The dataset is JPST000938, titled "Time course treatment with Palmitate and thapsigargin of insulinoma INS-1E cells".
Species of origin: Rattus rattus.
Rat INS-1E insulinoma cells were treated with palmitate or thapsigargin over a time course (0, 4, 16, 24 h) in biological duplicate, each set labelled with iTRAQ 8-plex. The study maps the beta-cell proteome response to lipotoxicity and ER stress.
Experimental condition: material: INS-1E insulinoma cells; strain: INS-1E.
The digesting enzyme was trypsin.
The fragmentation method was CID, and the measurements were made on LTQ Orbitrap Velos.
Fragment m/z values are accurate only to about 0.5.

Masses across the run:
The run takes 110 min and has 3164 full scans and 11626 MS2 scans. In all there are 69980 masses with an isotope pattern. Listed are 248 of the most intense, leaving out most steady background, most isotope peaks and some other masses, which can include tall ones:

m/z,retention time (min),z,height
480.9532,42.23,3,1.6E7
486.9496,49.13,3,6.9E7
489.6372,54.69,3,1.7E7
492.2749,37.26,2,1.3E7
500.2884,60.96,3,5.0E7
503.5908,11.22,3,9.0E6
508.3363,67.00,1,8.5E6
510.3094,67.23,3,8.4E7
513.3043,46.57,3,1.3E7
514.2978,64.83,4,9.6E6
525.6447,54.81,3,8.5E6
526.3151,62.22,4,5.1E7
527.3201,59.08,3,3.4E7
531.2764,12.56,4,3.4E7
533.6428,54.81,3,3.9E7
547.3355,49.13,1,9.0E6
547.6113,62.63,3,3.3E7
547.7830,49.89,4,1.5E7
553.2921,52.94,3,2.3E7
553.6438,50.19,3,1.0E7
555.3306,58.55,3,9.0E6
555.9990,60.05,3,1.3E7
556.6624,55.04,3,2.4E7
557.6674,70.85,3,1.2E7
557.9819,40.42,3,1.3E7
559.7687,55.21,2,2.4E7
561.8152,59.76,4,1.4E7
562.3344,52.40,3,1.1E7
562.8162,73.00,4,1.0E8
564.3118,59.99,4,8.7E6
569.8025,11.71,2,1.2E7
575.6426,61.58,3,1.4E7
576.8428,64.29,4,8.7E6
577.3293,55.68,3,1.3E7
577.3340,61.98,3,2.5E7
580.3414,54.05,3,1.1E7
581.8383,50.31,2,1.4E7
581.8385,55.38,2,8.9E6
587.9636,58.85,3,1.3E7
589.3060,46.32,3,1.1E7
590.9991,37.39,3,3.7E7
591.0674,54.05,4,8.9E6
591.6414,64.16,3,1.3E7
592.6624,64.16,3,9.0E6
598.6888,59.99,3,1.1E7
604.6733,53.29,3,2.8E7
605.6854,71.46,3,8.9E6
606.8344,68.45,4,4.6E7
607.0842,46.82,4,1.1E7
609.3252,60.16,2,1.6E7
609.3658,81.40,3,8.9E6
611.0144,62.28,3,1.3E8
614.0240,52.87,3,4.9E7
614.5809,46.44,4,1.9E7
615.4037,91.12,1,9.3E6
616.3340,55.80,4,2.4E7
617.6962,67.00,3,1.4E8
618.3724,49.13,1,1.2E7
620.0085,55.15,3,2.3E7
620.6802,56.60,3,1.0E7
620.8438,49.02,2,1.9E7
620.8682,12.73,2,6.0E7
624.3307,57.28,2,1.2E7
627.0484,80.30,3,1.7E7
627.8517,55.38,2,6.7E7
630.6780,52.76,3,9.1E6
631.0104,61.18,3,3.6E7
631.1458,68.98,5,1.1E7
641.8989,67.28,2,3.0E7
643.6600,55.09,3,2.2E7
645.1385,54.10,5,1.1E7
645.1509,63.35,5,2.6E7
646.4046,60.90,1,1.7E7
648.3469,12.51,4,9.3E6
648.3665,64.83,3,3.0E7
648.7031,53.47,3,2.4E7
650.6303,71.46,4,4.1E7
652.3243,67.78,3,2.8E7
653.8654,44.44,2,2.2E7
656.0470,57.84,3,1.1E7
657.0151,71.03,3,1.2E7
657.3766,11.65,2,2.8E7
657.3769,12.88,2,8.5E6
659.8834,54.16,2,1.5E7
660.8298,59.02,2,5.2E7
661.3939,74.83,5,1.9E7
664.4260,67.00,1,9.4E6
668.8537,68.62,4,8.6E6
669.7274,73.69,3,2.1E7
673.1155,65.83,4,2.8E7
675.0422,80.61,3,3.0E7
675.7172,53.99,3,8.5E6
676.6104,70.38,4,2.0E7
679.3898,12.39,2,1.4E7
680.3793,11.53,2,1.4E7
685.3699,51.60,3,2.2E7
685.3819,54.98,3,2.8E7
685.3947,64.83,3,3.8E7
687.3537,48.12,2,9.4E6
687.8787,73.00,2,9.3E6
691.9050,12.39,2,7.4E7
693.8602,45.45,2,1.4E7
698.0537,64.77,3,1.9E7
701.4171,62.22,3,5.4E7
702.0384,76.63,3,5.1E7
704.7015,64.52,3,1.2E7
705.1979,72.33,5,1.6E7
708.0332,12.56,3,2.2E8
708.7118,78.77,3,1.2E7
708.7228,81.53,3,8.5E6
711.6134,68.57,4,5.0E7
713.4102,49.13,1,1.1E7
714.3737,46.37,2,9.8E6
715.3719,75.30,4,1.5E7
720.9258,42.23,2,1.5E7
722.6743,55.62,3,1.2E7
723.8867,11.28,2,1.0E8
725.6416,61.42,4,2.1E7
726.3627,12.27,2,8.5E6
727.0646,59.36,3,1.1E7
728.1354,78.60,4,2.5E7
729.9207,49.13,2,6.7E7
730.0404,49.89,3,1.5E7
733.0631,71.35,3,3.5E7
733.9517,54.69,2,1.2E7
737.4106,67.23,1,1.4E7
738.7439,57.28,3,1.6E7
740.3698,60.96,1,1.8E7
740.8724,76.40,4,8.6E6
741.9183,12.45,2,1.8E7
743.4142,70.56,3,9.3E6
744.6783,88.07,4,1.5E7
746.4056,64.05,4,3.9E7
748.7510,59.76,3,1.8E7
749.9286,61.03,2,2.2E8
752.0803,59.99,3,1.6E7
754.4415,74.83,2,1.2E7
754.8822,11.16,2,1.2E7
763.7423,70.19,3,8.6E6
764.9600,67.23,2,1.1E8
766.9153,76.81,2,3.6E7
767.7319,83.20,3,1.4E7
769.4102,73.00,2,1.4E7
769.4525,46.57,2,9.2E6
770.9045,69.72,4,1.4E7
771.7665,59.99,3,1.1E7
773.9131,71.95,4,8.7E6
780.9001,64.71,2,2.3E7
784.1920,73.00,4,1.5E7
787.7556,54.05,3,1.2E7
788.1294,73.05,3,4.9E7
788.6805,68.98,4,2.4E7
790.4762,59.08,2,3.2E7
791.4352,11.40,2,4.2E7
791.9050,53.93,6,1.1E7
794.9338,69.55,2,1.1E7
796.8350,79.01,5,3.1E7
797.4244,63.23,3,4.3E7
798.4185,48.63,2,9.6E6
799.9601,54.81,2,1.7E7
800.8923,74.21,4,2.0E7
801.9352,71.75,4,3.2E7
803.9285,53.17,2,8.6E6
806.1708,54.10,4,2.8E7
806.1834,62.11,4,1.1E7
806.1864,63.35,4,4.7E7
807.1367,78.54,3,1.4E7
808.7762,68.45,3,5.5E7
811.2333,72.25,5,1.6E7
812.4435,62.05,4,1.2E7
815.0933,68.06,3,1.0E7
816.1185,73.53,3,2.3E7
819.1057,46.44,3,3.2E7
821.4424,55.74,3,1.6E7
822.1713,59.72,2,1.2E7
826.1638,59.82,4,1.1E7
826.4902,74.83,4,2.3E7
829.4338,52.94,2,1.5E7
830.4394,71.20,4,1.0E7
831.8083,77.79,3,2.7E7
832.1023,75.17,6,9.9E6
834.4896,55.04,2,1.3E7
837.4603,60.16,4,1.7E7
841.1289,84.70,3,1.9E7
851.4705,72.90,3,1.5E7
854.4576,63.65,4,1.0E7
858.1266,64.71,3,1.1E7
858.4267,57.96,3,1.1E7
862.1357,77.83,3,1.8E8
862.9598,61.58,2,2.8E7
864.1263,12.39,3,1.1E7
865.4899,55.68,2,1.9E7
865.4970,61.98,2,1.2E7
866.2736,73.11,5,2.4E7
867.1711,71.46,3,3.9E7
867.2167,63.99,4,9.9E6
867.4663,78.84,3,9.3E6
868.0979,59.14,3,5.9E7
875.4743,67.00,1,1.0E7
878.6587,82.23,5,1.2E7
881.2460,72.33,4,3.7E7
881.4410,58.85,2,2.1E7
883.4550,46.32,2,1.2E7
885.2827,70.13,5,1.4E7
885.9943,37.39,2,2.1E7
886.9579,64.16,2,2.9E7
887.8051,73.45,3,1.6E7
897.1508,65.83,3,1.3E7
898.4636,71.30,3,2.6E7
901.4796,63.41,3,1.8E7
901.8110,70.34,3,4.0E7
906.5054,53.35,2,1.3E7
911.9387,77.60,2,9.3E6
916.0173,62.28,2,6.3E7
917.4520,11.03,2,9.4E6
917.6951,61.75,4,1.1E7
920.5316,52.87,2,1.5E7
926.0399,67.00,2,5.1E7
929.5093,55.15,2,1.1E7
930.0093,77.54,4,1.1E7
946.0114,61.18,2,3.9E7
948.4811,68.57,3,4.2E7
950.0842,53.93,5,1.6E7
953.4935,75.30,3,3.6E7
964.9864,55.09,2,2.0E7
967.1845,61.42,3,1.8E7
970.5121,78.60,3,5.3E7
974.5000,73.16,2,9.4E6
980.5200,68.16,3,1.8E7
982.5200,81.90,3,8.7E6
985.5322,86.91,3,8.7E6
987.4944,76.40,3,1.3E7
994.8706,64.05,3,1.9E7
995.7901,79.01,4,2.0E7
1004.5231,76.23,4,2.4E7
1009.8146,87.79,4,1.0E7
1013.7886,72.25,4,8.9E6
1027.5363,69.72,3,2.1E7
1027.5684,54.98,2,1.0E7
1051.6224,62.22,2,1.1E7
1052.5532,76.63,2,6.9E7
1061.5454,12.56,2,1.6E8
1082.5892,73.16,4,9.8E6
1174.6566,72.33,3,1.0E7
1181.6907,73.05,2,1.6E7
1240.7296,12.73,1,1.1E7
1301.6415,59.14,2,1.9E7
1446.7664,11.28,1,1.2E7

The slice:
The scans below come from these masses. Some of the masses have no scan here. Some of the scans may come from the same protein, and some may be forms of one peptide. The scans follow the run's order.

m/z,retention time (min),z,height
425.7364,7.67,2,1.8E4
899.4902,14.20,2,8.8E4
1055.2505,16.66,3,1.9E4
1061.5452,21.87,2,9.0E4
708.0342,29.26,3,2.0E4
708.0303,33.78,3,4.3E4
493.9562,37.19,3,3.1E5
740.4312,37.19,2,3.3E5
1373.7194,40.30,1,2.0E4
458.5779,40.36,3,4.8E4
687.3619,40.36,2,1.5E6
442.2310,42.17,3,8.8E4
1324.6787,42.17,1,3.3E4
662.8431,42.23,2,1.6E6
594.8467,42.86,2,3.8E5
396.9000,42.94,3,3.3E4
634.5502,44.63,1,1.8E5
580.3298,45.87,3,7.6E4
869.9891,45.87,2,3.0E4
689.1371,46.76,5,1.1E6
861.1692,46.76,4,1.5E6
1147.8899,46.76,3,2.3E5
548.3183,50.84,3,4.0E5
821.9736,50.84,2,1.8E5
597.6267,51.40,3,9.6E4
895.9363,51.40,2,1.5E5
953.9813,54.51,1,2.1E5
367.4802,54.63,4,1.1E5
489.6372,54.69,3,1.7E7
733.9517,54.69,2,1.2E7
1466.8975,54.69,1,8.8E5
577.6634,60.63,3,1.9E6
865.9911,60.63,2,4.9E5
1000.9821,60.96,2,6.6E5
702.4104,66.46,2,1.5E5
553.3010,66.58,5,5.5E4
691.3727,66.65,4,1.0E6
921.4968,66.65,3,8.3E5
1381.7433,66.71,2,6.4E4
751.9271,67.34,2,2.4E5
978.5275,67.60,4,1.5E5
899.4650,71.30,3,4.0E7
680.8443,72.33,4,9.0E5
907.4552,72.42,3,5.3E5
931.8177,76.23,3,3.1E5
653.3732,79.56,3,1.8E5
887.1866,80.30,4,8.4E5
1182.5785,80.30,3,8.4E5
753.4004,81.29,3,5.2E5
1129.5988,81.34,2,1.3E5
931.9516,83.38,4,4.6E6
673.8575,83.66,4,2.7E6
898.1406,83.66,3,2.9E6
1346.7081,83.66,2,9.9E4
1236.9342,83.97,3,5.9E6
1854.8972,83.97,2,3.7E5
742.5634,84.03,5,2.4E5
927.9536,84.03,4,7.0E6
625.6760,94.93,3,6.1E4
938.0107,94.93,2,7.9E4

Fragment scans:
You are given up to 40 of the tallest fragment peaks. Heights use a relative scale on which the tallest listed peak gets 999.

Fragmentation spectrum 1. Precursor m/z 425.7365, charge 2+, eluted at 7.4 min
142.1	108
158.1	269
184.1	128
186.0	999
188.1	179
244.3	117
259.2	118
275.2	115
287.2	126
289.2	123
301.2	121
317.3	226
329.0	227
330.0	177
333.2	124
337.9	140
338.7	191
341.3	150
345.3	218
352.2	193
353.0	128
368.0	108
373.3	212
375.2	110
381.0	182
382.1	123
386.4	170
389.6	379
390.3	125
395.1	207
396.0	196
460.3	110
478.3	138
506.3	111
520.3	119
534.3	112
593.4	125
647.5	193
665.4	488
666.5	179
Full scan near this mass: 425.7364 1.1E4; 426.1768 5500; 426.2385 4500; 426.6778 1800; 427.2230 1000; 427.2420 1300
Best hit: unknown

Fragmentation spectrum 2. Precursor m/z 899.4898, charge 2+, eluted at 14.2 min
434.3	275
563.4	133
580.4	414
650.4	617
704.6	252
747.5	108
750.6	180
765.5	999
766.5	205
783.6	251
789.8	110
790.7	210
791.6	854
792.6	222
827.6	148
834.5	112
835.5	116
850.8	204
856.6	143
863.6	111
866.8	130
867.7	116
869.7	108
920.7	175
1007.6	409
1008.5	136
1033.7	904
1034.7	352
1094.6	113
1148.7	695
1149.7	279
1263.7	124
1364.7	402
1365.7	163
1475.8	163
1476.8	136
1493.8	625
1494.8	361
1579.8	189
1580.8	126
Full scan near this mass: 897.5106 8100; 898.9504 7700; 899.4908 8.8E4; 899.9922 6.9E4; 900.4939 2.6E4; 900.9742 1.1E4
Best hit: (itraq8)-ETDDIESPK(itraq8)R, 99%
Source protein: LIM and calponin homology domains 1 (Limch1, A0A8I5XVC5, Rattus norvegicus)
Peak annotations:
434.3  b1
650.4  b3
704.6  y3
747.5  b4-H2O
765.5  b4
766.5  b4 isotope
791.6  y4
792.6  y4 isotope
920.7  y5
1007.6  b6
1008.5  b6 isotope
1033.7  y6
1034.7  y6 isotope
1094.6  b7
1148.7  y7
1149.7  y7 isotope
1263.7  y8
1364.7  y9
1365.7  y9 isotope

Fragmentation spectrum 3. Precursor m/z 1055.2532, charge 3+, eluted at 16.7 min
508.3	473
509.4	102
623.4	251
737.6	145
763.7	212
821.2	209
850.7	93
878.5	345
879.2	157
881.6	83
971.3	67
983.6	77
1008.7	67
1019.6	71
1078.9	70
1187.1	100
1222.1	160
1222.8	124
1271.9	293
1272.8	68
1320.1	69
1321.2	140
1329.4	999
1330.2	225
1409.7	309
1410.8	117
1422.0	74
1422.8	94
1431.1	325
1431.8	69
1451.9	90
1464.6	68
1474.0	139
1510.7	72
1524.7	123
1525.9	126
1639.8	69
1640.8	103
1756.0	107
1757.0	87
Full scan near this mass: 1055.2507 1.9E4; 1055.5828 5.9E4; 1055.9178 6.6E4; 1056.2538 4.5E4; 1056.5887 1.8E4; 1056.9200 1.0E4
Best hit: (itraq8)-K(itraq8)IQK(itraq8)DDDGQSESQAVNGK(itraq8), 99%
Source protein: Chromogranin-A (Chga, P10354, Rattus norvegicus)
Peak annotations:
508.3  y2
509.4  y2 isotope
737.6  b1
763.7  b5++
821.2  b6++
850.7  b2
878.5  b7++
971.3  b9++
1078.9  b11++
1187.1  b13++
1222.1  b14++
1271.9  b15++
1525.9  b5
1640.8  b6
1756.0  b7
1757.0  b7 isotope

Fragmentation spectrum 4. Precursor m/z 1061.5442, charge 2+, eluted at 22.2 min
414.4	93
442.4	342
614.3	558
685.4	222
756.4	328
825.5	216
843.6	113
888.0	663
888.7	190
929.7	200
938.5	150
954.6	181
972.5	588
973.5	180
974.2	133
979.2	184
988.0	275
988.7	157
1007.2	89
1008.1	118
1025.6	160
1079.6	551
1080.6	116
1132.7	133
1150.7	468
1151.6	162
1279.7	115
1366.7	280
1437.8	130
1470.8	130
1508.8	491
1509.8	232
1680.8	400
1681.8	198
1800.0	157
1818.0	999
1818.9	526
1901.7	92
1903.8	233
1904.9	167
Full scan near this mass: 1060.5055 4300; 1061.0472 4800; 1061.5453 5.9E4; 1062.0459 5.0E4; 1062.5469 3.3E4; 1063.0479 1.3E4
Best hit: (itraq8)-HGDAASEAPSK(itraq8)DTVE, 99%
Source protein: Chromogranin-A (Chga, P10354, Rattus norvegicus)
Peak annotations:
414.4  a1
442.4  b1
614.3  b3
685.4  b4
756.4  b5
825.5  b6-H2O
843.6  b6
888.0  b12++
929.7  b13-H2O++
938.5  b13++
954.6  b7-H2O
972.5  b7
973.5  b7 isotope
988.0  b14++
1025.6  b8-H2O
1079.6  y7
1080.6  y7 isotope
1132.7  y8-H2O
1150.7  y8
1151.6  y8 isotope
1279.7  y9
1366.7  y10
1437.8  y11
1508.8  y12
1509.8  y12 isotope
1680.8  y14
1681.8  y14 isotope

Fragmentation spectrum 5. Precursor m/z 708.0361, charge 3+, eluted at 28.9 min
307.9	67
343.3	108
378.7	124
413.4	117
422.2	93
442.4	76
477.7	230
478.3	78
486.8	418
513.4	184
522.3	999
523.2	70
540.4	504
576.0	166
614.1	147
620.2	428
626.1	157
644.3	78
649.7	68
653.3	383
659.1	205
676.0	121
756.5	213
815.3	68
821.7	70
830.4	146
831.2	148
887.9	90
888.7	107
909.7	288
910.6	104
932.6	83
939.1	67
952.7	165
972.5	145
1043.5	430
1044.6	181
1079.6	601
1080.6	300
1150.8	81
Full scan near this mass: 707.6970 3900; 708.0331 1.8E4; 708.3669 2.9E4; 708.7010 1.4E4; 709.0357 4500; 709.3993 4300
The same neutral mass as scan 4, at another charge, but 7 min later. Shared peaks include that scan's b1, b5, b7, b12++, y7 and y8.
Best hit: (itraq8)-HGDAASEAPSK(itraq8)DTVE, 99%
Source protein: Chromogranin-A (Chga, P10354, Rattus norvegicus)
Peak annotations:
307.9  b3++
343.3  b4++
378.7  b5++
422.2  b6++
442.4  b1
477.7  b7-H2O++
486.8  b7++
513.4  b8-H2O++
522.3  b8++
540.4  y7++
576.0  y8++
626.1  b13+++
659.1  b14+++
756.5  b5
830.4  b11++
887.9  b12++
972.5  b7
1043.5  b8
1044.6  b8 isotope
1079.6  y7
1080.6  y7 isotope
1150.8  y8

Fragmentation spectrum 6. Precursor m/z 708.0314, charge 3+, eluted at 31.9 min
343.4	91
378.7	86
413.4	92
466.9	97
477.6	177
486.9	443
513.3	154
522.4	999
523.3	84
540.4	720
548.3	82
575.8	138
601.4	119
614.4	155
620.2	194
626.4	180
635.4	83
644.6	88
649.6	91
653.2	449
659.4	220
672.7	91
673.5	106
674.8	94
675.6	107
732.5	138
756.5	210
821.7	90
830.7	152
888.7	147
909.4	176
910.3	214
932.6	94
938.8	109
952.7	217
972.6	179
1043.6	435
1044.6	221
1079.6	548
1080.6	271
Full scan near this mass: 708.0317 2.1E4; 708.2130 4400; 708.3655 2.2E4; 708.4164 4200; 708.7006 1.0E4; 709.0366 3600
Same neutral mass as scan 4, at another charge, but 10 min later. Recurring here: that scan's b5, b7, b13++ and y7.
Best hit: (itraq8)-HGDAASEAPSK(itraq8)DTVE, 99%
Source protein: Chromogranin-A (Chga, P10354, Rattus norvegicus)
Peak annotations:
343.4  b4++
378.7  b5++
486.9  b7++
513.3  b8-H2O++
522.4  b8++
540.4  y7++
575.8  y8++
614.4  b3 or b10++
626.4  b13+++
659.4  b14+++
756.5  b5
821.7  b11-H2O++
830.7  b11++
938.8  b13++
972.6  b7
1043.6  b8
1044.6  b8 isotope
1079.6  y7
1080.6  y7 isotope

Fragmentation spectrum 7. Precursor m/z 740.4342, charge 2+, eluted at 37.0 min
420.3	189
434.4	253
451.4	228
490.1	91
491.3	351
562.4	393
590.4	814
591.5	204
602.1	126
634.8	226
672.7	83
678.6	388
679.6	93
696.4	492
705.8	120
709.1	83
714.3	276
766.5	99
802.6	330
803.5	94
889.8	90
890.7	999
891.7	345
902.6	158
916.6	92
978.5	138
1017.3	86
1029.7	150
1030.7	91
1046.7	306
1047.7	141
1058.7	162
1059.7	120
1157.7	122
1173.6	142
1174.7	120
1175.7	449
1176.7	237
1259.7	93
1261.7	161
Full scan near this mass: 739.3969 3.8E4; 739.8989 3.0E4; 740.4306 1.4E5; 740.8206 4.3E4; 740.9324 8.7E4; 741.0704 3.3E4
Best hit: (itraq8)-EGVPDNIK(itraq8), 99%
Source protein: Dedicator of cytokinesis protein 4 (Dock4, A0A8I5ZNR8, Rattus norvegicus)
Peak annotations:
434.4  b1
451.4  y1
491.3  b2
562.4  a3
590.4  b3
591.5  b3 isotope
678.6  y3
679.6  y3 isotope
802.6  b5
803.5  b5 isotope
890.7  y5
891.7  y5 isotope
916.6  b6
1029.7  b7
1030.7  b7 isotope
1046.7  y7
1047.7  y7 isotope

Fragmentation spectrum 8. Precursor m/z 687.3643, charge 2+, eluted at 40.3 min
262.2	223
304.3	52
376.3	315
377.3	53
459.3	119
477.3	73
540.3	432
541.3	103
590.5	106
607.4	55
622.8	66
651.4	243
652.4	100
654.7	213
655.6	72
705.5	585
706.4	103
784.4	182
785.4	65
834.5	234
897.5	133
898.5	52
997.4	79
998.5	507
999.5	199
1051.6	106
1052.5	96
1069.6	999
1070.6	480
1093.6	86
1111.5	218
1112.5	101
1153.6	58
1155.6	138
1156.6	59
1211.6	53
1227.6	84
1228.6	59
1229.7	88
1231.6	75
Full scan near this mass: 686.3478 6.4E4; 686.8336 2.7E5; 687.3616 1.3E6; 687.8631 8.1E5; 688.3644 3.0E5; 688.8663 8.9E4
Best hit: (itraq8)-ATLDEYTTR, 99%
Source protein: Nuclear respiratory factor 1 (Predicted), isoform CRA_c (Nrf1_predicted, A6IEF4, Rattus norvegicus)
Peak annotations:
376.3  b1
377.3  y3
459.3  b2-H2O
477.3  b2
540.3  y4
541.3  y4 isotope
590.5  b3
651.4  y5-H2O
705.5  b4
706.4  b4 isotope
784.4  y6
785.4  y6 isotope
834.5  b5
897.5  y7
898.5  y7 isotope
998.5  y8
999.5  y8 isotope

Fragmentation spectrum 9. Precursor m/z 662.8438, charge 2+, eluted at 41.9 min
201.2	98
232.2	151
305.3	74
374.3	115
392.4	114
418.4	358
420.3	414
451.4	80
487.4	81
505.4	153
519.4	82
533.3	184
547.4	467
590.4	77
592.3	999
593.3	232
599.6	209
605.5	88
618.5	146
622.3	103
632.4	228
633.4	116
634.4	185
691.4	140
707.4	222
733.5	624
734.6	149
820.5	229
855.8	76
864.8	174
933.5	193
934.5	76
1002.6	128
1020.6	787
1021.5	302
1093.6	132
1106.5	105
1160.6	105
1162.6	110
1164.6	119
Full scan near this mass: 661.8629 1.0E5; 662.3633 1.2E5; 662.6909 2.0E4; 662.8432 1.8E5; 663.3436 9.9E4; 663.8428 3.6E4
Best hit: (itraq8)-SLLDAC(cam)EGR, 99%
Source protein: Spectrin beta chain (Sptbn1, A6JQC5, Rattus norvegicus)
Peak annotations:
232.2  y2
392.4  b1
487.4  b2-H2O
505.4  b2
590.4  a3
592.3  y5
593.3  y5 isotope
618.5  b3
707.4  y6
733.5  b4
734.6  b4 isotope
820.5  y7
933.5  y8
934.5  y8 isotope
1093.6  b7

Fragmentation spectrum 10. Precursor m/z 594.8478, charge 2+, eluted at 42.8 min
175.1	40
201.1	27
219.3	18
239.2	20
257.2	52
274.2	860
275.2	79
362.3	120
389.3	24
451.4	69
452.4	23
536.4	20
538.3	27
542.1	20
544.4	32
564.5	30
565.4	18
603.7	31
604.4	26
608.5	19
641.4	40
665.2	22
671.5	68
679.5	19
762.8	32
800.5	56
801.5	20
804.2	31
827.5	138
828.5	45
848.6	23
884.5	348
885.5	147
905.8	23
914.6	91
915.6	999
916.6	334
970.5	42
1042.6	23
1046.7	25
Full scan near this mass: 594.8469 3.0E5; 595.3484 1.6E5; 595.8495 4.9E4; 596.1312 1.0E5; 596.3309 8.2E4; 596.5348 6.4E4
Best hit: (itraq8)-GPLVEDVR, 99%
Source protein: Chromodomain helicase DNA binding protein 9 (Chd9, A0A0G2JXQ2, Rattus norvegicus)
Peak annotations:
175.1  y1
257.2  y2-NH3
274.2  y2
362.3  b1
389.3  y3
544.4  a3
671.5  b4
800.5  b5
801.5  b5 isotope
827.5  y7
828.5  y7 isotope
915.6  b6
916.6  b6 isotope

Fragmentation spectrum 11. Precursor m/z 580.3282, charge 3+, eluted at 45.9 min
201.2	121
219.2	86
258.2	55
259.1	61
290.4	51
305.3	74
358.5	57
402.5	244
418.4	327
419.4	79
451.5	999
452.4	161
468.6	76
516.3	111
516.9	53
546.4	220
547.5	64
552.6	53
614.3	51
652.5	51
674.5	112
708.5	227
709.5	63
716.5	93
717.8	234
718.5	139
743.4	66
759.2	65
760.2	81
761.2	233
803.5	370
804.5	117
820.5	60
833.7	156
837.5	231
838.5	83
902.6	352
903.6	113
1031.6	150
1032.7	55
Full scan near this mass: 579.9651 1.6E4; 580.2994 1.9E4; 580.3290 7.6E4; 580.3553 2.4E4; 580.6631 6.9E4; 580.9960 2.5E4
Best hit: (itraq8)-IQQEVEEQK(itraq8), 99%
Source protein: IQ calmodulin-binding motif-containing protein 1 (Iqcb1, A0A8I5ZLP5, Rattus norvegicus)
Peak annotations:
290.4  y2++
402.5  b4++
418.4  b1
451.5  y1
452.4  y1 isotope
516.3  b6++
546.4  b2
547.5  b2 isotope
652.5  y8-H2O++
674.5  b3
708.5  y3
709.5  y3 isotope
803.5  b4
804.5  b4 isotope
820.5  y4-NH3
837.5  y4
838.5  y4 isotope
902.6  b5
903.6  b5 isotope
1031.6  b6
1032.7  b6 isotope

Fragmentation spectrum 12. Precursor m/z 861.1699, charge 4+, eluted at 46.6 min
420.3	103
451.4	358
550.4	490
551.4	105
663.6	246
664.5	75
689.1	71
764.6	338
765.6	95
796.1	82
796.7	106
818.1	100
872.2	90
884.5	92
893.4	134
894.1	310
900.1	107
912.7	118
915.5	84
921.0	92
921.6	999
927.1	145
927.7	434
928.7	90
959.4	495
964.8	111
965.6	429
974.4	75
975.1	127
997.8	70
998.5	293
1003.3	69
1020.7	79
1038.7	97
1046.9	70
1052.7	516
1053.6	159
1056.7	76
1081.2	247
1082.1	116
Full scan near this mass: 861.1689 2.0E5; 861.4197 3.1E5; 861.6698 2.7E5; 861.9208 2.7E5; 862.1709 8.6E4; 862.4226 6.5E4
Best hit: (itraq8)-DGQPC(cam)M(ox)DHDRQTGEGVGPQEYTLVK(itraq8), 99%
Source protein: Leucine--tRNA ligase, cytoplasmic (Lars1, Q5PPJ6, Rattus norvegicus)
Peak annotations:
420.3  b1
451.4  y1
550.4  y2
551.4  y2 isotope
663.6  y3
664.5  y3 isotope
764.6  y4
765.6  y4 isotope
927.7  y5
928.7  y5 isotope
965.6  b14-H2O++
974.4  b14++
997.8  b24+++
1003.3  b15++
1038.7  y6-H2O
1052.7  b16++
1056.7  y6
1081.2  b17++

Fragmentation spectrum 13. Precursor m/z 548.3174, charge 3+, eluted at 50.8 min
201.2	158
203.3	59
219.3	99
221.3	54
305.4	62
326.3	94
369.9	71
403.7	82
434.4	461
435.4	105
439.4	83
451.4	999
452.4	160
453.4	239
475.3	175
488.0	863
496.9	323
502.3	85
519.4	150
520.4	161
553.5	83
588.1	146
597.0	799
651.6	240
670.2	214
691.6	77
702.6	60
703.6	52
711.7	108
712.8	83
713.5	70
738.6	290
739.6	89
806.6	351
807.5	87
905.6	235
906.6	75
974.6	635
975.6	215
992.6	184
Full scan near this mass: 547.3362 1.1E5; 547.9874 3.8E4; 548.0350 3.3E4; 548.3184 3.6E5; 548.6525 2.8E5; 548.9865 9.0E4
Best hit: (itraq8)-GLSEDVSISK(itraq8), 99%
Source protein: 116 kDa U5 small nuclear ribonucleoprotein component (Eftud2, F1LM66, Rattus norvegicus)
Peak annotations:
326.3  y3++
369.9  y4++
403.7  b5++
434.4  y1-NH3
435.4  y1-NH3 isotope
451.4  y1
452.4  y1 isotope
453.4  b6++
475.3  b2
488.0  b7-H2O++
496.9  b7++
520.4  y2-H2O
553.5  b8++
588.1  b9-H2O++
597.0  b9++
651.6  y3
691.6  b4
738.6  y4
739.6  y4 isotope
806.6  b5
807.5  b5 isotope
905.6  b6
906.6  b6 isotope
974.6  b7-H2O
975.6  b7-H2O isotope
992.6  b7

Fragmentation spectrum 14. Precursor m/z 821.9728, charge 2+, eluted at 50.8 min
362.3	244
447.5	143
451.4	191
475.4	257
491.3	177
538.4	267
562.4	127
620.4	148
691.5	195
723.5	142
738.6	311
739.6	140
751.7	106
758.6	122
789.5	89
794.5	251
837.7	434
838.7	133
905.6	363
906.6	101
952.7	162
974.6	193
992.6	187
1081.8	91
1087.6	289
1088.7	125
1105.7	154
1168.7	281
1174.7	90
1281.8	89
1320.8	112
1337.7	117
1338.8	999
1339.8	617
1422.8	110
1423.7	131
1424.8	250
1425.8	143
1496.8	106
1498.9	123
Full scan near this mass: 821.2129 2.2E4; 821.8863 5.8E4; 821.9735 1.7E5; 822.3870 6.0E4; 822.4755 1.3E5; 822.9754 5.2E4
Same neutral mass as scan 13, in a different charge state and at about the same time. The peaks in common include that scan's b2, b4, b6, b7, y1 and y4.
Best hit: (itraq8)-GLSEDVSISK(itraq8), 99%
Source protein: 116 kDa U5 small nuclear ribonucleoprotein component (Eftud2, F1LM66, Rattus norvegicus)
Peak annotations:
362.3  b1
447.5  a2
451.4  y1
475.4  b2
538.4  y2
562.4  b3
691.5  b4
738.6  y4
739.6  y4 isotope
837.7  y5
838.7  y5 isotope
905.6  b6
906.6  b6 isotope
952.7  y6
974.6  b7-H2O
992.6  b7
1081.8  y7
1087.6  b8-H2O
1088.7  b8-H2O isotope
1105.7  b8
1168.7  y8
1174.7  b9-H2O
1281.8  y9

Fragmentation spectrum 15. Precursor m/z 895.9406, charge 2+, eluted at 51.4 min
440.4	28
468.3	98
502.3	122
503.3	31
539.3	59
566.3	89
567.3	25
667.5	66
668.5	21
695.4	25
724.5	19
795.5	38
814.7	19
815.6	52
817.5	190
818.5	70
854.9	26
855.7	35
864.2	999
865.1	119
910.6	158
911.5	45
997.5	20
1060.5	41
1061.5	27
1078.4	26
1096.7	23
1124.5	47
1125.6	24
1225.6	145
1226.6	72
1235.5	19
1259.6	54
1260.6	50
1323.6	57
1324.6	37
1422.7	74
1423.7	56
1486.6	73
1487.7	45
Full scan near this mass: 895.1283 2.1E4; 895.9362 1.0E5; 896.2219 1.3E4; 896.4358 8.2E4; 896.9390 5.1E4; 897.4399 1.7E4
Best hit: (itraq8)-YAQGADSVEPM(ox)FR, 99%
Source protein: Protein argonaute-2 (Ago2, Q9QZ81, Rattus norvegicus)
Peak annotations:
440.4  a1
468.3  b1
539.3  b2
566.3  y4
567.3  y4 isotope
667.5  b3
668.5  b3 isotope
695.4  y5
724.5  b4
795.5  b5
910.6  b6
911.5  b6 isotope
997.5  b7
1096.7  b8
1124.5  y10
1125.6  y10 isotope
1225.6  b9
1226.6  b9 isotope
1235.5  y11-NH3
1323.6  y12
1324.6  y12 isotope

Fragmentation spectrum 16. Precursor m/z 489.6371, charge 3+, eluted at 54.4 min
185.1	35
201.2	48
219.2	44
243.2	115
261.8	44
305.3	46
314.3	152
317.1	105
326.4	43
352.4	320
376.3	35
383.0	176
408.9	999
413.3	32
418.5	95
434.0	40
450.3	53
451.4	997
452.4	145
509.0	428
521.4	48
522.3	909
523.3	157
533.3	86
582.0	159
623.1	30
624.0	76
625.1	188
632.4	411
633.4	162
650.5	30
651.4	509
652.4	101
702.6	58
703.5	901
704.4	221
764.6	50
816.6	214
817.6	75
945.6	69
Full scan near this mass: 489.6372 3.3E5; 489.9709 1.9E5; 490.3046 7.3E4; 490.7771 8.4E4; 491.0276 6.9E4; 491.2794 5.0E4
Best hit: (itraq8)-DLVAIEAK(itraq8), 99%
Source protein: Spectrin beta chain (Sptbn1, A6JQC5, Rattus norvegicus)
Peak annotations:
261.8  y2++
326.4  y3++
352.4  b4++
383.0  y4++
408.9  b5++
418.5  y5++
451.4  y1
452.4  y1 isotope
509.0  b7++
522.3  y2
523.3  y2 isotope
533.3  b2
632.4  b3
651.4  y3
652.4  y3 isotope
703.5  b4
704.4  b4 isotope
764.6  y4
816.6  b5
945.6  b6

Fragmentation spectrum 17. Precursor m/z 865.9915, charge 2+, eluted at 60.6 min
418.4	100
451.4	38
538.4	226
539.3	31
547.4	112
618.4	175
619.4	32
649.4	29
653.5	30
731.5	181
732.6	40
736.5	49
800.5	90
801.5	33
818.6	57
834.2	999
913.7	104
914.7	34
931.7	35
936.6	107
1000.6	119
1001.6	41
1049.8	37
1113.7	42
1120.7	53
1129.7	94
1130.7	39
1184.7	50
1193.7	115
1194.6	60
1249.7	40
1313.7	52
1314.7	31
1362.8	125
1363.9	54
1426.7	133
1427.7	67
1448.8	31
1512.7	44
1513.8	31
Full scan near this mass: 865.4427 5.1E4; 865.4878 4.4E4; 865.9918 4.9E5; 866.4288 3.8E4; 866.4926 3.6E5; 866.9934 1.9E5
Best hit: (itraq8)-LEAISIM(ox)DSK(itraq8), 99%
Source protein: Valine--tRNA ligase (Vars1, Q04462, Rattus norvegicus)
Peak annotations:
418.4  b1
451.4  y1
538.4  y2
539.3  y2 isotope
547.4  b2
618.4  b3
619.4  b3 isotope
653.5  y3
731.5  b4
732.6  b4 isotope
800.5  y4 or b5-H2O
818.6  b5
913.7  b6-H2O or y5
931.7  b6
1000.6  y6
1001.6  y6 isotope
1113.7  y7
1184.7  y8
1193.7  b8
1194.6  b8 isotope
1313.7  y9
1314.7  y9 isotope

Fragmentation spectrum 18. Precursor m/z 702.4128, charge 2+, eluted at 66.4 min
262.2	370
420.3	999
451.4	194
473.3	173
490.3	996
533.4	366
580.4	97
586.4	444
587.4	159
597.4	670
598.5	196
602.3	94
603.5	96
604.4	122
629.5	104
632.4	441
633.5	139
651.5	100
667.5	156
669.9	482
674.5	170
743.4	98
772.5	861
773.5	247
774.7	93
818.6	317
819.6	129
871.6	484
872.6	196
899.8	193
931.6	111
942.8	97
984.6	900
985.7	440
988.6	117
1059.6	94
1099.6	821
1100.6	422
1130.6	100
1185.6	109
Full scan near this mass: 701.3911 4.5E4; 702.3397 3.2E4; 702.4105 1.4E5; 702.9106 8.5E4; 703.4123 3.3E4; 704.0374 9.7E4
Best hit: (itraq8)-DLVGELGAAVR, 99%
Source protein: Tissue alpha-L-fucosidase (Fuca1, P17164, Rattus norvegicus)
Peak annotations:
420.3  b1
473.3  y5
533.4  b2
586.4  y6
587.4  y6 isotope
604.4  a3
632.4  b3
633.5  b3 isotope
772.5  y8
773.5  y8 isotope
818.6  b5
819.6  b5 isotope
871.6  y9
872.6  y9 isotope
931.6  b6
984.6  y10
985.7  y10 isotope
988.6  b7
1059.6  b8
1130.6  b9

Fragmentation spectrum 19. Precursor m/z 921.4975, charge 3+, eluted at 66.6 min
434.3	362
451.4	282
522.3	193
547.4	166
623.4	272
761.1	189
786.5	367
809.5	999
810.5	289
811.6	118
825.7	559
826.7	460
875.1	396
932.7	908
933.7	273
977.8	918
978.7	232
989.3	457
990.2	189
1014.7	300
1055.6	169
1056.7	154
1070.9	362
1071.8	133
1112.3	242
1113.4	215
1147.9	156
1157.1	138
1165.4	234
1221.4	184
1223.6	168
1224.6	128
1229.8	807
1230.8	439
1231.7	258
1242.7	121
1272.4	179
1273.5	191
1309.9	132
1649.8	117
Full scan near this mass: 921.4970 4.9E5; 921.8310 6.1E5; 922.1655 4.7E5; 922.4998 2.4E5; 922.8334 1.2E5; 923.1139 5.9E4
Best hit: (itraq8)-EIFDSRGNPTVEVDLYTAK(itraq8), 99%
Source protein: Alpha-enolase (Eno1, P04764, Rattus norvegicus)
Peak annotations:
434.3  b1
451.4  y1
522.3  y2
547.4  b2
623.4  y3
761.1  b11++
786.5  y4
809.5  b4
810.5  b4 isotope
825.7  b12++
875.1  b13++
932.7  b14++
977.8  y15++
989.3  b15++
1014.7  y6
1070.9  b16++
1112.3  b17-H2O++
1147.9  b18-H2O++
1165.4  y18++
1223.6  b8
1224.6  b8 isotope
1242.7  y8
1649.8  b12

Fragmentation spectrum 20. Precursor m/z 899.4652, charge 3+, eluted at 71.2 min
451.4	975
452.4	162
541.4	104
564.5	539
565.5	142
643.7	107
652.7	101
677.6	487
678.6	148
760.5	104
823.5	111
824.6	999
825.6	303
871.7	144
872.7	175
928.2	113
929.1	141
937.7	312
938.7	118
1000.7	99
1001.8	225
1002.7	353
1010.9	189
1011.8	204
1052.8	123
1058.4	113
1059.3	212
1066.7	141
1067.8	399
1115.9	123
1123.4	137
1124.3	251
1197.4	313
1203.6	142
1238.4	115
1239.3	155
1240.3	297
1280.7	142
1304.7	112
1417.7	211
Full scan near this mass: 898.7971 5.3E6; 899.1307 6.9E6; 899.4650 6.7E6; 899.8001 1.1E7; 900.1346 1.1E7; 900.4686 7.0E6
Best hit: (itraq8)-HYGYLRFDAC(cam)VADFPEK(itraq8), 60%
Source protein: Sorting nexin-17 (Snx17, Q6AYS6, Rattus norvegicus), if the peptide is right
Peak annotations:
451.4  y1
452.4  y1 isotope
677.6  y3
678.6  y3 isotope
824.6  y4
1001.8  b14-H2O++
1010.9  b14++ or y6
1059.3  b15++
1066.7  a6

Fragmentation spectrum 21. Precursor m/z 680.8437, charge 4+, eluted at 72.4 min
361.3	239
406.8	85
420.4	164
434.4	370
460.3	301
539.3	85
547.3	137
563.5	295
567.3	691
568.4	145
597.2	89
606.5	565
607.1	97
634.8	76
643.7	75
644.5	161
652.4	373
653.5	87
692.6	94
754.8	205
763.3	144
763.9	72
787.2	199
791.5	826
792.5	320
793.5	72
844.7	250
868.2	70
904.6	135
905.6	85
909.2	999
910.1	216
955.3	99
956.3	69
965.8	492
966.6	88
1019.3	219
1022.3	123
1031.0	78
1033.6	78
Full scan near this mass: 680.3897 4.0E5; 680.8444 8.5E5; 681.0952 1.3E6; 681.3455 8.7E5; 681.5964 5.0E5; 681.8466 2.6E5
Best hit: (itraq8)-EIHQFNRDVEDEILW(diox)VGER, 90%
Source protein: Spectrin beta chain (Sptbn1, A6JQC5, Rattus norvegicus)
Peak annotations:
361.3  y3
406.8  b4++
434.4  b1
460.3  y4
547.3  b2
563.5  b11+++
606.5  b12+++
754.8  b15+++
763.3  y18+++
787.2  b10++
791.5  y6
792.5  y6 isotope
844.7  b11++
904.6  y7
905.6  y7 isotope
909.2  b12++
955.3  y15++
965.8  b13++
1019.3  y16++
1022.3  b14++
1033.6  y8

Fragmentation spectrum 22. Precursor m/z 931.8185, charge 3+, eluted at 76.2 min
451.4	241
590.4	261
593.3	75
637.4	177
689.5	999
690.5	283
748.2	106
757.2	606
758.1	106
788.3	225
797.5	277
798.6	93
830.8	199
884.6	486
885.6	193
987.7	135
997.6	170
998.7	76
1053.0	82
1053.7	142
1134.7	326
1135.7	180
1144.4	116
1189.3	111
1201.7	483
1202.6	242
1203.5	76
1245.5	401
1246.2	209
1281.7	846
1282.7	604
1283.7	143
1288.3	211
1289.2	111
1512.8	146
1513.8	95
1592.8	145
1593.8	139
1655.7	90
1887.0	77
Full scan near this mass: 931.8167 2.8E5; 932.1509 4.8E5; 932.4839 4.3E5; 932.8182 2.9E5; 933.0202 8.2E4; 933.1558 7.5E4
Best hit: (itraq8)-DAVVPSGGFFPTIGM(ox)LSC(cam)GEK(itraq8), 99%
Source protein: SPRY domain containing 3 (Spryd3, F1M7P8, Rattus norvegicus)
Peak annotations:
451.4  y1
590.4  b3
637.4  y3
689.5  b4
690.5  b4 isotope
748.2  y11-H2O++
757.2  y11++
788.3  b13-H2O++
797.5  y4
798.6  y4 isotope
830.8  y12++
884.6  y5
885.6  y5 isotope
987.7  b8
997.6  y6
998.7  y6 isotope
1053.0  y17++
1134.7  b9
1135.7  b9 isotope
1201.7  y8
1202.6  y8 isotope
1281.7  b10
1282.7  b10 isotope
1512.8  y11
1513.8  y11 isotope
1592.8  b13
1593.8  b13 isotope

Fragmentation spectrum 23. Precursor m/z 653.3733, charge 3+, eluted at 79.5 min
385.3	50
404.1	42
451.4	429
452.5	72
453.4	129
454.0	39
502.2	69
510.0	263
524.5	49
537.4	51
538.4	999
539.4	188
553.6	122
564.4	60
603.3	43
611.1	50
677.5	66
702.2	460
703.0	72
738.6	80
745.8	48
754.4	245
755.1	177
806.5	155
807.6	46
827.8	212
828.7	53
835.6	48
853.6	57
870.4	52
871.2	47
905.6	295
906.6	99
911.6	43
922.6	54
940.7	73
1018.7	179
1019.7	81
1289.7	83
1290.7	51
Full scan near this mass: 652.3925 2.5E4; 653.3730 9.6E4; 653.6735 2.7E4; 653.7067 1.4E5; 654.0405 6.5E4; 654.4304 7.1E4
Best hit: (itraq8)-C(cam)VLEVISDSLSK(itraq8), 99%
Source protein: Chromogranin-A (Chga, P10354, Rattus norvegicus)
Peak annotations:
451.4  y1
452.5  y1 isotope
453.4  b5++
510.0  b6++
538.4  y2
539.4  y2 isotope
553.6  b7++
564.4  b2
611.1  b8++
677.5  b3
702.2  b10-H2O++
738.6  y4
754.4  b11++
806.5  b4
807.6  b4 isotope
835.6  y5-H2O
853.6  y5
905.6  b5
906.6  b5 isotope
922.6  y6-H2O
940.7  y6
1018.7  b6
1019.7  b6 isotope
1289.7  b9-H2O
1290.7  b9-H2O isotope

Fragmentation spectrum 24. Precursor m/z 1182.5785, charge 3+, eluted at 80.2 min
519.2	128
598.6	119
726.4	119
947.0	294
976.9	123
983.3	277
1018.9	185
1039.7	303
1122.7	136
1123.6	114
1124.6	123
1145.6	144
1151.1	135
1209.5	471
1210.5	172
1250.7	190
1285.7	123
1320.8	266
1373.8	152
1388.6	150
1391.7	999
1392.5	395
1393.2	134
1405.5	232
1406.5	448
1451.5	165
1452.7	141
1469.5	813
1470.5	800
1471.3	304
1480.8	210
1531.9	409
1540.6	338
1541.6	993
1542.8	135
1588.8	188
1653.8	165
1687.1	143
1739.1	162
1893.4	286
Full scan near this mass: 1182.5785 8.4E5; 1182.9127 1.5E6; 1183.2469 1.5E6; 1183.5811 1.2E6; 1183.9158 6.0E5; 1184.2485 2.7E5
Best hit: (itraq8)-TIVVSATASDAAPLQYLAPYSGC(cam)SM(ox)GEYFR, 90%
Source protein: ATP synthase F(1) complex subunit alpha, mitochondrial (Atp5f1a, P15999, Rattus norvegicus)
Peak annotations:
519.2  b2
947.0  b16++
976.9  b7
1122.7  y9
1123.6  y9 isotope
1209.5  y10
1210.5  y10 isotope
1285.7  y23++
1320.8  b11
1373.8  b12-H2O
1391.7  b12
1451.5  y12-H2O
1452.7  y12-H2O isotope
1469.5  y12
1470.5  y12 isotope
1540.6  y13
1653.8  y14

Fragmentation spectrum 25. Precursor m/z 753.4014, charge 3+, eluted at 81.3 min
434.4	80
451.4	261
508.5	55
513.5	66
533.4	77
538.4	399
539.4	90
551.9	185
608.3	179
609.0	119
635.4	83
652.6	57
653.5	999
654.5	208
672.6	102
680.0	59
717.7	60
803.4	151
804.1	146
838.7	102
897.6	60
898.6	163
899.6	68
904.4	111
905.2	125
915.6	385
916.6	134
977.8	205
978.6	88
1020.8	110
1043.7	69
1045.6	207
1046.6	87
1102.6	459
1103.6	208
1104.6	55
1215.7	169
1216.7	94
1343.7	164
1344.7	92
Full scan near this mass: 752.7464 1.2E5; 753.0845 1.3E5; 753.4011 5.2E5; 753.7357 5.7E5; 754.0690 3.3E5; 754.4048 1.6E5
Best hit: (itraq8)-EVW(diox)FFGLQYVDSK(itraq8), 85%
Source protein: Radixin (Rdx, Q5PQK5, Rattus norvegicus)
Peak annotations:
434.4  b1
451.4  y1
513.5  y6-H2O++
533.4  b2
538.4  y2
539.4  y2 isotope
551.9  b6++
608.3  b7++
635.4  y3-H2O
653.5  y3
654.5  y3 isotope
672.6  b8++
803.4  b10++
897.6  y5-H2O
898.6  b4
899.6  b4 isotope
915.6  y5
916.6  y5 isotope
1043.7  y6
1045.6  b5
1046.6  b5 isotope
1102.6  b6
1103.6  b6 isotope
1215.7  b7
1216.7  b7 isotope
1343.7  b8
1344.7  b8 isotope

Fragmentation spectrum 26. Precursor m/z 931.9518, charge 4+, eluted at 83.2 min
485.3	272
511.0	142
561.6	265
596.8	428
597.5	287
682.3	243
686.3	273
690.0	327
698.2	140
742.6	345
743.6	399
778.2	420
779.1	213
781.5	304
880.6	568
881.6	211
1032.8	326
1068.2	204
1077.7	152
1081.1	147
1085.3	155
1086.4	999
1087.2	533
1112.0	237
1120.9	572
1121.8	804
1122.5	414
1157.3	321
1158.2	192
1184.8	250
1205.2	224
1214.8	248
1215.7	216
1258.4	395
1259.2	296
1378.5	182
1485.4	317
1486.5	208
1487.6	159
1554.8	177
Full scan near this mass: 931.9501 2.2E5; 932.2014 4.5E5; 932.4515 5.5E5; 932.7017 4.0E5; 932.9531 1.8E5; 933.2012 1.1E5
Best hit: (itraq8)-YTIVVSATASDAAPLQYLAP(ox)YSGC(cam)SM(ox)GEYFR, 40%
Source protein: ATP synthase F(1) complex subunit alpha, mitochondrial (Atp5f1a, P15999, Rattus norvegicus), if the peptide is right
Peak annotations:
485.3  y3
682.3  b3
743.6  y12++
781.5  b4
880.6  b5
881.6  b5 isotope
1085.3  b18++
1086.4  y18++
1120.9  b19++
1121.8  y19++
1122.5  y9
1157.3  y20++
1214.8  y21++
1258.4  y22++
1485.4  y12
1486.5  y12 isotope
1554.8  b13

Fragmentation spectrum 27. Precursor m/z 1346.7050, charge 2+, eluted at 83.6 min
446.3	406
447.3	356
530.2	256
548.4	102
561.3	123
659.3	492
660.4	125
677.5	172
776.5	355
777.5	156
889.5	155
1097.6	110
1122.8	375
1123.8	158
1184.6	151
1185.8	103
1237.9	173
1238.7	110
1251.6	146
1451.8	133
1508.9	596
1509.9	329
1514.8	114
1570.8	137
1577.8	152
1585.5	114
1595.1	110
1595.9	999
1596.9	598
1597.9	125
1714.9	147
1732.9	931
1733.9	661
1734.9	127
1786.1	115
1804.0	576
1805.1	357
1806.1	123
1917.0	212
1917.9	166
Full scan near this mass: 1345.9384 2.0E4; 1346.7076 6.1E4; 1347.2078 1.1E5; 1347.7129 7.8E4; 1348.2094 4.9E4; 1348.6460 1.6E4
Best hit: (ac)-ASFVTEVLAHSGSLEK(itraq8)EDLGTR, 99%
Source protein: Centromere/kinetochore protein zw10 homolog (Zw10, Q4V8C2, Rattus norvegicus)
Peak annotations:
446.3  y4
530.2  b5-H2O
548.4  b5
561.3  y5
659.3  b6-H2O
660.4  b6-H2O isotope
677.5  b6
776.5  b7
777.5  b7 isotope
889.5  b8
1097.6  b10
1122.8  y7
1184.6  b11
1185.8  b11 isotope
1237.9  y20-H2O++
1451.8  y10
1508.9  y11
1509.9  y11 isotope
1570.8  b15
1577.8  y12-H2O
1595.9  y12
1596.9  y12 isotope
1732.9  y13
1733.9  y13 isotope
1786.1  y14-H2O
1804.0  y14
1805.1  y14 isotope
1917.0  y15
1917.9  y15 isotope

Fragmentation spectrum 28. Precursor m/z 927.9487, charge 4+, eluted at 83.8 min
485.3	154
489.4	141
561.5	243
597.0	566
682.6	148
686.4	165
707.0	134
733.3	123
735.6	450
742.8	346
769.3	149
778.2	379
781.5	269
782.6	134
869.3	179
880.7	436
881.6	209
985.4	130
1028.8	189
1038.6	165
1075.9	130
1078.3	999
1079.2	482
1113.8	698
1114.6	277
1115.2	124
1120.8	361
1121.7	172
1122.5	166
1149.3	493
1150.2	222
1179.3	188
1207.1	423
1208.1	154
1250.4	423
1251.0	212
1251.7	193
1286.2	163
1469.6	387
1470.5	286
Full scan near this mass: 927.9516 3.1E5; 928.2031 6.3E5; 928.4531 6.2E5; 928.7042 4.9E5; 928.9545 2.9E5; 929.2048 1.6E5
Against scan 24, the neutral mass is about 163.05 Da heavier. The peaks in common include scan 24's y12. Shifted by that mass, divided by the ion's charge: scan 24's b2 to 682.6 (b3 here), b16++ to 1028.8 (b17++ here).
Best hit: (itraq8)-YTIVVSATASDAAPLQYLAPYSGC(cam)SM(ox)GEYFR, 90%
Source protein: ATP synthase F(1) complex subunit alpha, mitochondrial (Atp5f1a, P15999, Rattus norvegicus)
Peak annotations:
485.3  y3
682.6  b3
707.0  b11++
735.6  y12++
778.2  b13++
781.5  b4
782.6  b4 isotope
880.7  b5
881.6  b5 isotope
1028.8  b17++
1038.6  b7
1078.3  y18++
1113.8  y19++
1120.8  b19++
1149.3  y20++
1250.4  y22++
1251.0  b21++
1469.6  y12
1470.5  y12 isotope

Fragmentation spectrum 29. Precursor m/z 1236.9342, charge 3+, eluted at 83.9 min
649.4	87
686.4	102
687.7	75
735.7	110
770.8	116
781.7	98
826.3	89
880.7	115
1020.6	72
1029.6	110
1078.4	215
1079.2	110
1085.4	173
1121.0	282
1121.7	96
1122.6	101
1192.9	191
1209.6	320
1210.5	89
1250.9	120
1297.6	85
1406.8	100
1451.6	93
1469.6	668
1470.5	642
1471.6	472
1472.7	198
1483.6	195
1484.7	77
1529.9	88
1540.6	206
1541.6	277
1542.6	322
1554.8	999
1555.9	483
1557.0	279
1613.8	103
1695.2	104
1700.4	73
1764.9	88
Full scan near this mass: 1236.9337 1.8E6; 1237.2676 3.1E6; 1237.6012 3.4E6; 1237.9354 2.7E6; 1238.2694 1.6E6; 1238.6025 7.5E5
The same neutral mass as scan 28, in a different charge state and at about the same time. The peaks in common include scan 28's b4, b5, b19++, b21++, y12 and y18++.
Best hit: (itraq8)-YTIVVSATASDAAPLQYLAPYSGC(cam)SM(ox)GEYFR, 90%
Source protein: ATP synthase F(1) complex subunit alpha, mitochondrial (Atp5f1a, P15999, Rattus norvegicus)
Peak annotations:
649.4  b10++
770.8  y13++
781.7  b4
880.7  b5
1029.6  y17++
1078.4  y18++
1085.4  b18++
1121.0  b19++
1122.6  y9
1209.6  y10
1210.5  y10 isotope
1250.9  b21++
1297.6  b10
1451.6  y12-H2O
1469.6  y12
1470.5  y12 isotope
1483.6  b12
1484.7  b12 isotope
1540.6  y13
1554.8  b13
1555.9  b13 isotope
1764.9  b15

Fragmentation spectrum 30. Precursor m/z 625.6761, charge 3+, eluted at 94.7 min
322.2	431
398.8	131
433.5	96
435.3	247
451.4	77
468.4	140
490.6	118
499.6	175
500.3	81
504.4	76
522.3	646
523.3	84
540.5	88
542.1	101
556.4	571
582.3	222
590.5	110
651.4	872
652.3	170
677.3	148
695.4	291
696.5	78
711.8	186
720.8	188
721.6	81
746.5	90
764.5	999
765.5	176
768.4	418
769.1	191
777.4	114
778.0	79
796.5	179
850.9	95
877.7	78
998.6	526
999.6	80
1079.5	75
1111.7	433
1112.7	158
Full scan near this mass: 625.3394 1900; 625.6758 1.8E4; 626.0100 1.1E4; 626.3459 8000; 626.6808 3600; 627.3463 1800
Best hit: (itraq8)-YNLTSDIIESIFR, 99%
Source protein: General transcription factor IIH subunit 1 (Gtf2h1, D3ZYG3, Rattus norvegicus)
Peak annotations:
322.2  y2
398.8  b4++
435.3  y3
468.4  b1
504.4  y4-H2O
522.3  y4
523.3  y4 isotope
540.5  y9++
556.4  b7++
582.3  b2
651.4  y5
652.3  y5 isotope
677.3  b9++
695.4  b3
696.5  b3 isotope
720.8  b10++
764.5  y6
765.5  y6 isotope
768.4  b11-H2O++
777.4  b11++
796.5  b4
850.9  b12++
877.7  y7
998.6  b6
999.6  b6 isotope
1079.5  y9
1111.7  b7
1112.7  b7 isotope

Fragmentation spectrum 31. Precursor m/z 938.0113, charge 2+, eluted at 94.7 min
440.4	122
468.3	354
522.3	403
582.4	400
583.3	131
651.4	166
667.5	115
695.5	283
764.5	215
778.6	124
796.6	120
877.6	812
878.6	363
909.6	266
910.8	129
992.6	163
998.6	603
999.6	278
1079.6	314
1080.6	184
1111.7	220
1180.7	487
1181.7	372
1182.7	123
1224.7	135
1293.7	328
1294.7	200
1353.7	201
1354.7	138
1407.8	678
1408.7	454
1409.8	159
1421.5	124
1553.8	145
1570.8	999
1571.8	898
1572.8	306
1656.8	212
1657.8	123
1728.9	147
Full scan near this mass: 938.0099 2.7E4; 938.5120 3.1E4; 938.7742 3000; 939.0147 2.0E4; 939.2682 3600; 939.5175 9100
Same neutral mass as scan 30, in a different charge state and at about the same time. The peaks in common include that scan's b4, b6, b7, y4, y5, y6, y7 and y9.
Best hit: (itraq8)-YNLTSDIIESIFR, 99%
Source protein: General transcription factor IIH subunit 1 (Gtf2h1, D3ZYG3, Rattus norvegicus)
Peak annotations:
440.4  a1
468.3  b1
522.3  y4
582.4  b2
583.3  b2 isotope
651.4  y5
667.5  a3
695.5  b3
764.5  y6
778.6  b4-H2O
796.6  b4
877.6  y7
878.6  y7 isotope
992.6  y8
998.6  b6
999.6  b6 isotope
1079.6  y9
1080.6  y9 isotope
1111.7  b7
1180.7  y10
1181.7  y10 isotope
1224.7  b8
1293.7  y11
1294.7  y11 isotope
1353.7  b9
1354.7  b9 isotope
1407.8  y12
1408.7  y12 isotope
1553.8  b11

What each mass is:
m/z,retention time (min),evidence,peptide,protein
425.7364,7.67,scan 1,unassigned,-
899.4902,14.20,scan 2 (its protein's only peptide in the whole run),(itraq8)-ETDDIESPK(itraq8)R,Limch1 (rests on one peptide)
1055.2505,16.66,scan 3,(itraq8)-K(itraq8)IQK(itraq8)DDDGQSESQAVNGK(itraq8),Chga
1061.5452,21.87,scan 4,(itraq8)-HGDAASEAPSK(itraq8)DTVE,Chga
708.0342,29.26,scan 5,(itraq8)-HGDAASEAPSK(itraq8)DTVE,Chga
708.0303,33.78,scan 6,(itraq8)-HGDAASEAPSK(itraq8)DTVE,Chga
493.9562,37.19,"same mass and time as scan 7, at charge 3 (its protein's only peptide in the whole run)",(itraq8)-EGVPDNIK(itraq8),Dock4 (rests on one peptide)
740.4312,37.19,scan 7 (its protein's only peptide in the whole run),(itraq8)-EGVPDNIK(itraq8),Dock4 (rests on one peptide)
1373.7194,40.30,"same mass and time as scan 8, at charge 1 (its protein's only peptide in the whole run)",(itraq8)-ATLDEYTTR,"Nuclear respiratory factor 1 (Predicted), isoform CRA_c (A6IEF4) (rests on one peptide)"
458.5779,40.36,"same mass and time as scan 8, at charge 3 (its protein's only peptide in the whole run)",(itraq8)-ATLDEYTTR,"Nuclear respiratory factor 1 (Predicted), isoform CRA_c (A6IEF4) (rests on one peptide)"
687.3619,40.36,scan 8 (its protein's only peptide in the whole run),(itraq8)-ATLDEYTTR,"Nuclear respiratory factor 1 (Predicted), isoform CRA_c (A6IEF4) (rests on one peptide)"
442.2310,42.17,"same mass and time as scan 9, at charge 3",(itraq8)-SLLDAC(cam)EGR,Sptbn1
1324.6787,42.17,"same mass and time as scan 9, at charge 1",(itraq8)-SLLDAC(cam)EGR,Sptbn1
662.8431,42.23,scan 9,(itraq8)-SLLDAC(cam)EGR,Sptbn1
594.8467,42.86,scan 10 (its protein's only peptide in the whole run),(itraq8)-GPLVEDVR,Chd9 (rests on one peptide)
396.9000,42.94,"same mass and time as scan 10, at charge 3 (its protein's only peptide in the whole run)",(itraq8)-GPLVEDVR,Chd9 (rests on one peptide)
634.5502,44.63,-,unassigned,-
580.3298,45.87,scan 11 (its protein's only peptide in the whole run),(itraq8)-IQQEVEEQK(itraq8),Iqcb1 (rests on one peptide)
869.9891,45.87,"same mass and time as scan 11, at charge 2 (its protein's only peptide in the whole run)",(itraq8)-IQQEVEEQK(itraq8),Iqcb1 (rests on one peptide)
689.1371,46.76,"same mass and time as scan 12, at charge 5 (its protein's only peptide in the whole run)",(itraq8)-DGQPC(cam)M(ox)DHDRQTGEGVGPQEYTLVK(itraq8),Lars1 (rests on one peptide)
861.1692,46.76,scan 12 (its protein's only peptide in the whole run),(itraq8)-DGQPC(cam)M(ox)DHDRQTGEGVGPQEYTLVK(itraq8),Lars1 (rests on one peptide)
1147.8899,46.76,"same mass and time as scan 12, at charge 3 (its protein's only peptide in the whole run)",(itraq8)-DGQPC(cam)M(ox)DHDRQTGEGVGPQEYTLVK(itraq8),Lars1 (rests on one peptide)
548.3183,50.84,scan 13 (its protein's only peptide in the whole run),(itraq8)-GLSEDVSISK(itraq8),Eftud2 (rests on one peptide)
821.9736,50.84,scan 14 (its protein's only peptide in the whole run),(itraq8)-GLSEDVSISK(itraq8),Eftud2 (rests on one peptide)
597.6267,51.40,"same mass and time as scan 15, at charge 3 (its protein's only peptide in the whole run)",(itraq8)-YAQGADSVEPM(ox)FR,Ago2 (rests on one peptide)
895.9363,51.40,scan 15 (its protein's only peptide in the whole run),(itraq8)-YAQGADSVEPM(ox)FR,Ago2 (rests on one peptide)
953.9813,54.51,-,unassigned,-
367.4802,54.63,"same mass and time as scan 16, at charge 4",(itraq8)-DLVAIEAK(itraq8),Sptbn1
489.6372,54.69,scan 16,(itraq8)-DLVAIEAK(itraq8),Sptbn1
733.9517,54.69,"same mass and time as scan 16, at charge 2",(itraq8)-DLVAIEAK(itraq8),Sptbn1
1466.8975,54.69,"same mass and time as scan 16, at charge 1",(itraq8)-DLVAIEAK(itraq8),Sptbn1
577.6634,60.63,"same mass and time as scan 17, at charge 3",(itraq8)-LEAISIM(ox)DSK(itraq8),Vars1
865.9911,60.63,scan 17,(itraq8)-LEAISIM(ox)DSK(itraq8),Vars1
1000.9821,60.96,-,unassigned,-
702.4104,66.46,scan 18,(itraq8)-DLVGELGAAVR,Fuca1
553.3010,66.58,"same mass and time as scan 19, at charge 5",(itraq8)-EIFDSRGNPTVEVDLYTAK(itraq8),Eno1
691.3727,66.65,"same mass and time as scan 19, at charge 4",(itraq8)-EIFDSRGNPTVEVDLYTAK(itraq8),Eno1
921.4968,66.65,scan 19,(itraq8)-EIFDSRGNPTVEVDLYTAK(itraq8),Eno1
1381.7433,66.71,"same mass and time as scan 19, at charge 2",(itraq8)-EIFDSRGNPTVEVDLYTAK(itraq8),Eno1
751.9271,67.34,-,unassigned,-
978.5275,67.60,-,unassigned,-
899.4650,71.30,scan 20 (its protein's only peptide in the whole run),(itraq8)-HYGYLRFDAC(cam)VADFPEK(itraq8) (uncertain),"Snx17, if the peptide is right (rests on one peptide)"
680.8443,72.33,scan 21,(itraq8)-EIHQFNRDVEDEILW(diox)VGER,Sptbn1
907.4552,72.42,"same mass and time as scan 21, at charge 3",(itraq8)-EIHQFNRDVEDEILW(diox)VGER,Sptbn1
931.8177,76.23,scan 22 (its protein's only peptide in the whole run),(itraq8)-DAVVPSGGFFPTIGM(ox)LSC(cam)GEK(itraq8),Spryd3 (rests on one peptide)
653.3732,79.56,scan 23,(itraq8)-C(cam)VLEVISDSLSK(itraq8),Chga
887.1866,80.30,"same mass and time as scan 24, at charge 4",(itraq8)-TIVVSATASDAAPLQYLAPYSGC(cam)SM(ox)GEYFR,Atp5f1a
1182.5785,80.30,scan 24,(itraq8)-TIVVSATASDAAPLQYLAPYSGC(cam)SM(ox)GEYFR,Atp5f1a
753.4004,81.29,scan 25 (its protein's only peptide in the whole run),(itraq8)-EVW(diox)FFGLQYVDSK(itraq8),Rdx (rests on one peptide)
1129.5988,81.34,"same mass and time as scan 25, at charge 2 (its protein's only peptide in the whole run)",(itraq8)-EVW(diox)FFGLQYVDSK(itraq8),Rdx (rests on one peptide)
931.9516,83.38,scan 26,(itraq8)-YTIVVSATASDAAPLQYLAP(ox)YSGC(cam)SM(ox)GEYFR (only a guess),"Atp5f1a, if the peptide is right"
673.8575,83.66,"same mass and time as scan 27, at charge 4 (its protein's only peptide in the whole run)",(ac)-ASFVTEVLAHSGSLEK(itraq8)EDLGTR,Zw10 (rests on one peptide)
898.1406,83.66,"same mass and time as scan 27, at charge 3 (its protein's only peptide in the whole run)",(ac)-ASFVTEVLAHSGSLEK(itraq8)EDLGTR,Zw10 (rests on one peptide)
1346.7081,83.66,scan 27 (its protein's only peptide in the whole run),(ac)-ASFVTEVLAHSGSLEK(itraq8)EDLGTR,Zw10 (rests on one peptide)
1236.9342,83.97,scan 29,(itraq8)-YTIVVSATASDAAPLQYLAPYSGC(cam)SM(ox)GEYFR,Atp5f1a
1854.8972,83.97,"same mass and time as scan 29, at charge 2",(itraq8)-YTIVVSATASDAAPLQYLAPYSGC(cam)SM(ox)GEYFR,Atp5f1a
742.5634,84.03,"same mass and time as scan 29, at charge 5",(itraq8)-YTIVVSATASDAAPLQYLAPYSGC(cam)SM(ox)GEYFR,Atp5f1a
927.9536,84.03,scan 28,(itraq8)-YTIVVSATASDAAPLQYLAPYSGC(cam)SM(ox)GEYFR,Atp5f1a
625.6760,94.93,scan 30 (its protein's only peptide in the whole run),(itraq8)-YNLTSDIIESIFR,Gtf2h1 (rests on one peptide)
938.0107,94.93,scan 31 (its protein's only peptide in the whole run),(itraq8)-YNLTSDIIESIFR,Gtf2h1 (rests on one peptide)

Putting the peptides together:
- Scans 3, 4, 5, 6 and 23: 3 peptides of Chromogranin-A (Chga, P10354, Rattus norvegicus). These scans cover residues 35-46, 132-146 and 277-294 of its 466 residues.
- Scans 9, 16 and 21: 3 peptides of Spectrin beta chain (Sptbn1, A6JQC5, Rattus norvegicus). These scans cover residues 1004-1011, 1486-1504 and 1895-1903 of its 2363 residues.
- Scans 24, 28 and 29: 2 peptides of ATP synthase F(1) complex subunit alpha, mitochondrial (Atp5f1a, P15999, Rattus norvegicus). These scans cover residues 271-301 of its 553 residues. Scan 26 may belong here too.